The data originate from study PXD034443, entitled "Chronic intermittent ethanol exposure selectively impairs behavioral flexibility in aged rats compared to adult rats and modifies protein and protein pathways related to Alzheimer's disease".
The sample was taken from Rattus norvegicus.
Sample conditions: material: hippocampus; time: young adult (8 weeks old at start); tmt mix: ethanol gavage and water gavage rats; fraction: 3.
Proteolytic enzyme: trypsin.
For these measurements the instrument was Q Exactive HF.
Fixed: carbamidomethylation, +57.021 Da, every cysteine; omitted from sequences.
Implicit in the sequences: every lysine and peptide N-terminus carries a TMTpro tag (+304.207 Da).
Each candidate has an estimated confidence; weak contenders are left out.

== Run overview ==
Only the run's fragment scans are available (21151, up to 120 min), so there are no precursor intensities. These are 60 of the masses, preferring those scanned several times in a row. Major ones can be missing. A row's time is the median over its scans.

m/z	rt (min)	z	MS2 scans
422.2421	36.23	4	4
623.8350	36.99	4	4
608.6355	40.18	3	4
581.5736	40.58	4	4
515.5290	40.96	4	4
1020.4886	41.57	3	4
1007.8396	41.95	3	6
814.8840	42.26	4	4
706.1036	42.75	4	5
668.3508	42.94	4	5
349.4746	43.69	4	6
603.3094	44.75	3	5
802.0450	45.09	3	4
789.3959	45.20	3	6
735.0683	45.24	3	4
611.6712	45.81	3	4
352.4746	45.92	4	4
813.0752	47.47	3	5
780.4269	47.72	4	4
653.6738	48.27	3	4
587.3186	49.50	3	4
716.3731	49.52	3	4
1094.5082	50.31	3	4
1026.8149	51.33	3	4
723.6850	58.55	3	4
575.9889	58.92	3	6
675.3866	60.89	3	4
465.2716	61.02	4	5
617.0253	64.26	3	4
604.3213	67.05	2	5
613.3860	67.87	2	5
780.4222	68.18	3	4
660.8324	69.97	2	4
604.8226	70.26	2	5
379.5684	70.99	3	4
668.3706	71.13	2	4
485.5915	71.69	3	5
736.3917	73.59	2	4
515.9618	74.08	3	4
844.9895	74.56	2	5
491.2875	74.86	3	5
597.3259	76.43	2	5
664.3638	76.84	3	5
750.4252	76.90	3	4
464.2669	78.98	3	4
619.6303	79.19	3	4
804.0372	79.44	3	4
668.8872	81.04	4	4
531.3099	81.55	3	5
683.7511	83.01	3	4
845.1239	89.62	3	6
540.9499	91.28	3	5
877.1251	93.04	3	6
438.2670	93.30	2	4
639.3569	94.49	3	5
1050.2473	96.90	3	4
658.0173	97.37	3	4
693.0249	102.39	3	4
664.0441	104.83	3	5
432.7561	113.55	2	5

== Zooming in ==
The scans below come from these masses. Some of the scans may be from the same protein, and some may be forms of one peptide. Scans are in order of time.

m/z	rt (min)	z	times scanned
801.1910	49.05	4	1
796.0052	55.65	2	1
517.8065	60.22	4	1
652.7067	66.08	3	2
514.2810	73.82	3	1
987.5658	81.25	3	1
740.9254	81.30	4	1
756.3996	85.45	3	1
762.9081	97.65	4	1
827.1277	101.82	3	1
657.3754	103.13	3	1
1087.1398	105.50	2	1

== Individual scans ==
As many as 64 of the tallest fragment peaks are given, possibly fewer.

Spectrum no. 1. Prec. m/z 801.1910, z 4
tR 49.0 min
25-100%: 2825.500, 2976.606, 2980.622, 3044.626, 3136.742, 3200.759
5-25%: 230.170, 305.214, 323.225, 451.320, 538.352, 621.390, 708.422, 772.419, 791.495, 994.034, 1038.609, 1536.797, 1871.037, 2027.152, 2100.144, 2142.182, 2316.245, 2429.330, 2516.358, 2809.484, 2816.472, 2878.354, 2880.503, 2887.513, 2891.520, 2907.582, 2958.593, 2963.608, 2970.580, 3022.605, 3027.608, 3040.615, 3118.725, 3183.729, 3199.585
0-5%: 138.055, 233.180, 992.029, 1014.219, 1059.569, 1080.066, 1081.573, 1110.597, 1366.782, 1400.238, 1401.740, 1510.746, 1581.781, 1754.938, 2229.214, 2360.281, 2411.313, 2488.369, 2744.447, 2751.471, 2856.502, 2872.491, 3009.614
Peak identities: y1 (451.320), y2 (538.352), y4 (772.419), y7 (1059.569), b4 (1038.609), b7 (1366.782), y3-CH4SO (621.390), y4-CH4SO (708.422), y8-CH4SO (1110.597), y14-CH4SO (2100.144), cleaved tag (305.214)
First choice: GKEDISQNKDDSSLSM(ox)SK 90%
Source protein: Oxysterol-binding protein (Osbpl8, A0A0G2JXN8)

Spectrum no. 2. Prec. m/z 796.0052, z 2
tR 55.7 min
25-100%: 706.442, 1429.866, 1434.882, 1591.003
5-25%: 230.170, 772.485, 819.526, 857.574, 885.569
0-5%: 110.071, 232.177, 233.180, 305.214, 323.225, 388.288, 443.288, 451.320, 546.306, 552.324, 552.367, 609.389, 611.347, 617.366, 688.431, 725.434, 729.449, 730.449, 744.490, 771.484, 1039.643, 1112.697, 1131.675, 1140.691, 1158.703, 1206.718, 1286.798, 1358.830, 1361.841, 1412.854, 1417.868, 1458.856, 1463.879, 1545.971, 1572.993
Peak identities: no ion series assigned
First choice: unknown

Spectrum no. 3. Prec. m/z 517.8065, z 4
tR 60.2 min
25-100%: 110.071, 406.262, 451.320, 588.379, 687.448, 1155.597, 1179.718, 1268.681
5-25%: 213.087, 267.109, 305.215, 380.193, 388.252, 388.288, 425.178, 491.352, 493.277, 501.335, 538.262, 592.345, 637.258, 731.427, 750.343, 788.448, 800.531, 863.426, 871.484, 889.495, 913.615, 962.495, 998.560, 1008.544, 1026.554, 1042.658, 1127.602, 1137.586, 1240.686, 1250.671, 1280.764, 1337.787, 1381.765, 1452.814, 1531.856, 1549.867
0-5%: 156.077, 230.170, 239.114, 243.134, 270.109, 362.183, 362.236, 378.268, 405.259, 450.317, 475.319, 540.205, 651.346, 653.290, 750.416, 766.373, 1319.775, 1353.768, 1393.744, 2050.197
Peak identities: y1 (451.320), y2 (588.379), y3 (687.448), y4 (800.531), y5 (913.615), y6 (1042.658), y7 (1179.718), y8 (1280.764), y9 (1337.787), y10 (1452.814), y11 (1549.867), b1 (406.262), b4 (731.427), b5 (788.448), b6 (889.495), b7 (1026.554), b8 (1155.597), b9 (1268.681), b10 (1381.765), y9-H2O (1319.775), y11-H2O (1531.856), b2-H2O (501.335), b6-H2O (871.484), b7-H2O (1008.544), b8-H2O (1137.586), b9-H2O (1250.671), a1 (378.268), a2 (491.352), a7 (998.560), a8 (1127.602), a9 (1240.686), a10 (1353.768), int(PD) (213.087), int(TH) (239.114), int(EL) (243.134), int(HE) (267.109), int(PDG) (270.109), int(HEL-H2O) (362.183), int(HEL) (380.193), int(GTHE) (425.178), int(HELI) (493.277), int(PDGTHE) (637.258), H immonium (110.071), cleaved tag (305.215)
First choice: TLPDGTHELIVHK 99%
Source protein: Dedicator of cytokinesis protein 4 (Dock4, A0A8I5ZNR8)

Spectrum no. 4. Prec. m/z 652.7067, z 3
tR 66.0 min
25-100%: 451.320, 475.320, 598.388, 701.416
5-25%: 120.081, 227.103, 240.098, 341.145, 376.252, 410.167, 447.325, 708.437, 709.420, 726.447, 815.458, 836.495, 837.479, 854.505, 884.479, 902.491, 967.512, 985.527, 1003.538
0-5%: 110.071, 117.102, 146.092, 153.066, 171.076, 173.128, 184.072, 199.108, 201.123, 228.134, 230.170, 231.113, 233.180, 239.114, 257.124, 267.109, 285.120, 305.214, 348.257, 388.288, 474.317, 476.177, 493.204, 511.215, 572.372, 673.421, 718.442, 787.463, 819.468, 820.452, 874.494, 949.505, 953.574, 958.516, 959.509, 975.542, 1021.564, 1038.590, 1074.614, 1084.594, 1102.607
Peak identities: y1 (451.320), y2 (598.388), y3 (726.447), y4 (854.505), y5 (953.574), b1 (376.252), b2 (475.320), b3 (572.372), b4 (701.416), b5 (815.458), b6 (902.491), b7 (1003.538), b8 (1102.607), y3-H2O (708.437), y3-NH3 (709.420), y4-H2O (836.495), y4-NH3 (837.479), b6-H2O (884.479), b7-H2O (985.527), b8-H2O (1084.594), a1 (348.257), a2 (447.325), a4 (673.421), a5 (787.463), a6 (874.494), a7 (975.542), a8 (1074.614), int(TV-CO) (173.128), int(PE-CO) (199.108), int(TV) (201.123), int(PE) (227.103), int(VQ) (228.134), int(QQ) (257.124), int(PEN) (341.145), F immonium (120.081), cleaved tag (305.214)
First choice: AVPENSTVQQFK 99%
Source protein: Ubiquilin 2 (Ubqln2, D4AA63)

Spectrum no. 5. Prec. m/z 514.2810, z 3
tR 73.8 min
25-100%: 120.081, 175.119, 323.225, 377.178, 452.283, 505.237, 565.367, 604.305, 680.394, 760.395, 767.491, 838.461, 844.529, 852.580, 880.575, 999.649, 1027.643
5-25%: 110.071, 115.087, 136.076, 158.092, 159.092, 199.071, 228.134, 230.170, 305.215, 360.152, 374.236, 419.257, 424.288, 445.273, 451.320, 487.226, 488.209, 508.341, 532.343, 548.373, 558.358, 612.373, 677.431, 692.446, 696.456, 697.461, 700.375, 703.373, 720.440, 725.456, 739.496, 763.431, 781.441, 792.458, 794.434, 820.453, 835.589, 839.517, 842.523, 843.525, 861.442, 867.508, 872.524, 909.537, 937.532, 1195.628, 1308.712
Peak identities: y1 (175.119), y3 (377.178), y4 (505.237), y5 (604.305), y6 (703.373), y7 (760.395), y8 (861.442), b1 (452.283), b2 (565.367), b3 (680.394), b4 (781.441), b5 (838.461), b6 (937.532), y1-NH3 (158.092), y3-NH3 (360.152), y4-H2O (487.226), y4-NH3 (488.209), b4-H2O (763.431), b5-H2O (820.453), a1 (424.288), a6 (909.537), int(VQ) (228.134), F immonium (120.081), cleaved tag (305.215)
First choice: FLDTGVVQSDR 99%
Source protein: Multiple epidermal growth factor-like domains protein 8 (Megf8, Q9QYP0)

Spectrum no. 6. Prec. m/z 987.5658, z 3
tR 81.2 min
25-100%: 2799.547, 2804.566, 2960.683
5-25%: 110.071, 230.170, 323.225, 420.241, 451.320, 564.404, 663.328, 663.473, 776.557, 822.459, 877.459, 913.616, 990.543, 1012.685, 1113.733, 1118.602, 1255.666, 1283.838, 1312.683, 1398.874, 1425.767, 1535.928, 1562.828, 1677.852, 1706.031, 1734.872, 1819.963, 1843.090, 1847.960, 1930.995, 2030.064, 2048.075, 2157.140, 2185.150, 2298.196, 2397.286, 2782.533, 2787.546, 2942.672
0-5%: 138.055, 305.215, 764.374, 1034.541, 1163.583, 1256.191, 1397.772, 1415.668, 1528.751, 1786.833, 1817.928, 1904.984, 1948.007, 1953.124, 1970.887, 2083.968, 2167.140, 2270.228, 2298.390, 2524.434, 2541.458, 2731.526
Peak identities: y1 (451.320), y2 (564.404), y3 (663.473), y4 (776.557), y5 (913.616), y6 (1012.685), y7 (1113.733), y9 (1283.838), y10 (1398.874), y11 (1535.928), y13 (1706.031), y14 (1843.090), y20 (2541.458), b1 (420.241), b3 (663.328), b4 (764.374), b5 (877.459), b6 (990.543), b7 (1118.602), b8 (1255.666), b9 (1312.683), b10 (1425.767), b11 (1562.828), b12 (1677.852), b13 (1734.872), b14 (1847.960), b16 (2048.075), b17 (2185.150), b19 (2397.286), y15-H2O (1953.124), y20-NH3 (2524.434), b15-H2O (1930.995), b16-H2O (2030.064), b17-H2O (2167.140), a10 (1397.772), a14 (1819.963), a17 (2157.140), precursor (2960.683), H immonium (110.071), cleaved tag (305.215)
First choice: DQDTLIQHGIHDGLTVHLVIK 99%
Source protein: Ubiquilin 2 (Ubqln2, D4AA63)

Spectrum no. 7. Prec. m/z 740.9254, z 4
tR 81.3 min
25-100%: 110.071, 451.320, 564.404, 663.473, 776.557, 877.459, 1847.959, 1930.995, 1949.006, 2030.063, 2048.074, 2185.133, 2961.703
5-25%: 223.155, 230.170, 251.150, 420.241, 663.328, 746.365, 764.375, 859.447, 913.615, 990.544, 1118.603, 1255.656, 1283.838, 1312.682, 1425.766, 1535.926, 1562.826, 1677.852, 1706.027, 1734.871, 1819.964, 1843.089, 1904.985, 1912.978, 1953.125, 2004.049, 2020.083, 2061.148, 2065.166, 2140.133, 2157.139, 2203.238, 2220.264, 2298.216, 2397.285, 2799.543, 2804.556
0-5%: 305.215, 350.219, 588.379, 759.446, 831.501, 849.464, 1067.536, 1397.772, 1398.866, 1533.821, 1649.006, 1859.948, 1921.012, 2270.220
The same neutral mass as scan 6, in a different charge state and at about the same time. The peaks in common include that scan's y3, y4, y5, y9, y10, y11, y13 and y14.
Peak identities: y1 (451.320), y2 (564.404), y3 (663.473), y4 (776.557), y5 (913.615), y9 (1283.838), y10 (1398.866), y11 (1535.926), y12 (1649.006), y13 (1706.027), y14 (1843.089), b1 (420.241), b3 (663.328), b4 (764.375), b5 (877.459), b6 (990.544), b7 (1118.603), b8 (1255.656), b9 (1312.682), b10 (1425.766), b11 (1562.826), b12 (1677.852), b13 (1734.871), b14 (1847.959), b15 (1949.006), b16 (2048.074), b17 (2185.133), b18 (2298.216), b19 (2397.285), y15-H2O (1953.125), b4-H2O (746.365), b5-H2O (859.447), b15-H2O (1930.995), b16-H2O (2030.063), a5 (849.464), a10 (1397.772), a14 (1819.964), a15 (1921.012), a16 (2020.083), a17 (2157.139), a18 (2270.220), int(IH-CO) (223.155), int(IH) (251.150), int(VHL) (350.219), H immonium (110.071), cleaved tag (305.215)
First choice: DQDTLIQHGIHDGLTVHLVIK 99%
Source protein: Ubiquilin 2 (Ubqln2, D4AA63)

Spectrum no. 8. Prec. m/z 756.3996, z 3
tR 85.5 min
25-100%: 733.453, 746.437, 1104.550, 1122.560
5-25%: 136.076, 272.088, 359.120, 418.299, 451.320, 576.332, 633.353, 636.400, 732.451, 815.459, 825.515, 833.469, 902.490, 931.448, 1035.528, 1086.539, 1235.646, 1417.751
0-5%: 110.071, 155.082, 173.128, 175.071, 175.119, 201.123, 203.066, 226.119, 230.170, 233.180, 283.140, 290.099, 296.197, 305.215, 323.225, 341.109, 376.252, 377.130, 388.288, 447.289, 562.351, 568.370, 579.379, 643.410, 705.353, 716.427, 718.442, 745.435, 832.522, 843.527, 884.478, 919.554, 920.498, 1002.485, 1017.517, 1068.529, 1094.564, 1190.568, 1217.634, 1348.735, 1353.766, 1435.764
Peak identities: y1 (175.119), y6 (705.353), y8 (931.448), y9 (1002.485), y11 (1190.568), b1 (418.299), b3 (643.410), b5 (843.527), b5-H2O (825.515), Y immonium (136.076), cleaved tag (305.215)
First choice: IPQISYASTAPELSDNTR 90%
Source protein: Metabotropic glutamate receptor 8 (Grm8, P70579)
Likely co-fragmented peptide: AAEGISSDSLLSVPGQK, 3+, precursor 756.43. Ions: b2 (447.289), y1 (451.320), b3 (576.332), y2 (579.379), b4 (633.353), y3 (636.400), y4 (733.453), b5 (746.437), y5 (832.522), b6 (833.469), y6 (919.554), b7 (920.498), b8 (1035.528), b9 (1122.560), b10 (1235.646), b11 (1348.735), b12 (1435.764)

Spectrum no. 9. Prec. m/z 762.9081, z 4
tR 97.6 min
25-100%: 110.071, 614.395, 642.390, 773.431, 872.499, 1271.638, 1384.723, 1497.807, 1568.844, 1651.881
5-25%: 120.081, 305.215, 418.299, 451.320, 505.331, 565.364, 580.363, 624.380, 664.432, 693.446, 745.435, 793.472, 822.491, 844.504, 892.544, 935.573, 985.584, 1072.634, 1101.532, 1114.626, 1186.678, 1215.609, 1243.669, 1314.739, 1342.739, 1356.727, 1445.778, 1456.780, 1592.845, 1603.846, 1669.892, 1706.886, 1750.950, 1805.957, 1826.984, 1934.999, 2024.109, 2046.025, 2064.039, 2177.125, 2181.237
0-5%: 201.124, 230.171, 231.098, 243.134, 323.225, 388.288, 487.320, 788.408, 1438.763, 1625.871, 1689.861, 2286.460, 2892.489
Peak identities: y1 (451.320), y2 (580.363), y3 (693.446), y4 (822.491), y5 (935.573), y6 (1072.634), y7 (1186.678), y8 (1314.739), y9 (1445.778), y10 (1592.845), y11 (1706.886), y12 (1805.957), y13 (1934.999), y14 (2064.039), y15 (2177.125), b1 (418.299), b2 (505.331), b3 (642.390), b4 (773.431), b5 (872.499), b6 (985.584), b7 (1114.626), b8 (1243.669), b9 (1342.739), b10 (1456.780), b11 (1603.846), y10-NH3 2+ (788.408), y11-NH3 (1689.861), y14-H2O (2046.025), b2-H2O (487.320), b3-H2O (624.380), b10-H2O (1438.763), a3 (614.395), a4 (745.435), a5 (844.504), int(IE) (243.134), H immonium (110.071), F immonium (120.081), cleaved tag (305.215)
First choice: ISHMVIEEVNFMQNHLEIEK 99%
Source protein: Shootin-1 (Shtn1, A0MZ67)

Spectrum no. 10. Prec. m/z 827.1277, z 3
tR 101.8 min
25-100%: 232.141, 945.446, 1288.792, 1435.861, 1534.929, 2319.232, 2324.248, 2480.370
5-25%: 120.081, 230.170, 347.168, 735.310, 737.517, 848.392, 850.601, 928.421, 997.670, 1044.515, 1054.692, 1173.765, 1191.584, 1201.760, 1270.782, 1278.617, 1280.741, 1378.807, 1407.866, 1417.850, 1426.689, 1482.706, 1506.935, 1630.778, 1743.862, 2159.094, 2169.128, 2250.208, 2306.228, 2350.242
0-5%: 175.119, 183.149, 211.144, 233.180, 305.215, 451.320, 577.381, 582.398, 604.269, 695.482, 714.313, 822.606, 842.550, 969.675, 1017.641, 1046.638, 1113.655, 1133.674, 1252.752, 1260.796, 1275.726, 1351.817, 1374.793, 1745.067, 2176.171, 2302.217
Peak identities: y1 (175.119), y2 (232.141), y3 (347.168), y5 (604.269), y6 (735.310), y7 (848.392), y8 (945.446), y9 (1044.515), y10 (1191.584), y11 (1278.617), y13 (1482.706), b1 (737.517), b2 (850.601), b3 (997.670), b4 (1054.692), b5 (1201.760), b6 (1288.792), b7 (1435.861), b8 (1534.929), b10 (1745.067), y8-NH3 (928.421), b6-H2O (1270.782), b7-H2O (1417.850), a2 (822.606), a3 (969.675), a5 (1173.765), a6 (1260.796), a7 (1407.866), a8 (1506.935), int(PL-CO) (183.149), int(PL) (211.144), int(PLMQED) (714.313), F immonium (120.081), cleaved tag (305.215)
First choice: KLFGFSFVPLMQEDGR 99%
Source protein: Dedicator of cytokinesis protein 4 (Dock4, A0A8I5ZNR8)

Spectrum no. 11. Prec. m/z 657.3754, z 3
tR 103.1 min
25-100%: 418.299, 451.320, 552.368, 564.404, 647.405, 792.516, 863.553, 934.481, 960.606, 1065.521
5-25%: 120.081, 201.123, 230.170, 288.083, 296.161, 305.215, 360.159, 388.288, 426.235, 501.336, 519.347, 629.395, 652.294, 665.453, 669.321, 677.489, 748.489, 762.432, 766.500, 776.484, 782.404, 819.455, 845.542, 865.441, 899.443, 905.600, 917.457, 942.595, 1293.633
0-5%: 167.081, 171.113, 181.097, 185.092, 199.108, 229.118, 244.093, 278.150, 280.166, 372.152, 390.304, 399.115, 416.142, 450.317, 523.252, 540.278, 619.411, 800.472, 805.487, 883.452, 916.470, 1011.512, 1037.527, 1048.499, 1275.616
Peak identities: y1 (451.320), y2 (564.404), y3 (677.489), y4 (792.516), y5 (905.600), b1 (418.299), b2 (519.347), b3 (647.405), b4 (762.432), b5 (819.455), b6 (934.481), b7 (1065.521), b9 (1293.633), b2-H2O (501.336), b3-H2O (629.395), b6-H2O (916.470), b6-NH3 (917.457), b7-NH3 (1048.499), b9-H2O (1275.616), a1 (390.304), a3 (619.411), a7 (1037.527), int(LD-CO) (201.123), int(LD) (229.118), int(QN(deam)) (244.093), int(N(deam)GD) (288.083), int(DML) (360.159), int(QN(deam)GD) (416.142), cleaved tag (305.215)
First choice: LTQN(deam)GDMLDLLK 99%
Source protein: Dedicator of cytokinesis protein 4 (Dock4, A0A8I5ZNR8)

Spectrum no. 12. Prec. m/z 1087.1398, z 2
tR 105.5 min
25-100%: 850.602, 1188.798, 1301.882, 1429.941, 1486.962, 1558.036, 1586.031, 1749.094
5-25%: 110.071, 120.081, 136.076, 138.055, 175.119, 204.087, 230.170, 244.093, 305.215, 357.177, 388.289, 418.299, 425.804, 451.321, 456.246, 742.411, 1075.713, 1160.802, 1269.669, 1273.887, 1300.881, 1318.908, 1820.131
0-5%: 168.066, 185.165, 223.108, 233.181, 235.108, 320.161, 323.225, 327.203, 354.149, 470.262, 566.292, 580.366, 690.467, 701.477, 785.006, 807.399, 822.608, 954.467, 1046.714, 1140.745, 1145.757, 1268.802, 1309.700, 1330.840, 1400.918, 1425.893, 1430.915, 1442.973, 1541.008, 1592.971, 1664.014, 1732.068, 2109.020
Peak identities: no ion series assigned
First choice: none found

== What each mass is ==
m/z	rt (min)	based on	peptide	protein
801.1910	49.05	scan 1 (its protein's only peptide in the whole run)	GKEDISQNKDDSSLSM(ox)SK	Osbpl8 (rests on one peptide)
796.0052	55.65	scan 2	unknown	-
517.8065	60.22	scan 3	TLPDGTHELIVHK	Dock4
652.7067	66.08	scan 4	AVPENSTVQQFK	Ubqln2
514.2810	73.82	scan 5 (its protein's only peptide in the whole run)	FLDTGVVQSDR	Megf8 (rests on one peptide)
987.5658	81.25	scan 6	DQDTLIQHGIHDGLTVHLVIK	Ubqln2
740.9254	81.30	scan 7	DQDTLIQHGIHDGLTVHLVIK	Ubqln2
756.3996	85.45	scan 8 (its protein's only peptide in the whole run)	IPQISYASTAPELSDNTR	Grm8 (rests on one peptide)
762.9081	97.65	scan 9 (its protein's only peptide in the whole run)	ISHMVIEEVNFMQNHLEIEK	Shtn1 (rests on one peptide)
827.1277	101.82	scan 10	KLFGFSFVPLMQEDGR	Dock4
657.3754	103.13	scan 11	LTQN(deam)GDMLDLLK	Dock4
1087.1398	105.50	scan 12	unknown	-

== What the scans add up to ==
- Scans 3, 10 and 11: 3 peptides of Dedicator of cytokinesis protein 4 (Dock4, A0A8I5ZNR8). These scans cover residues 501-529 and 578-589 of its 1978 residues.
- Scans 4, 6 and 7: 2 peptides of Ubiquilin 2 (Ubqln2, D4AA63). These scans cover residues 47-58 and 83-103 of its 638 residues.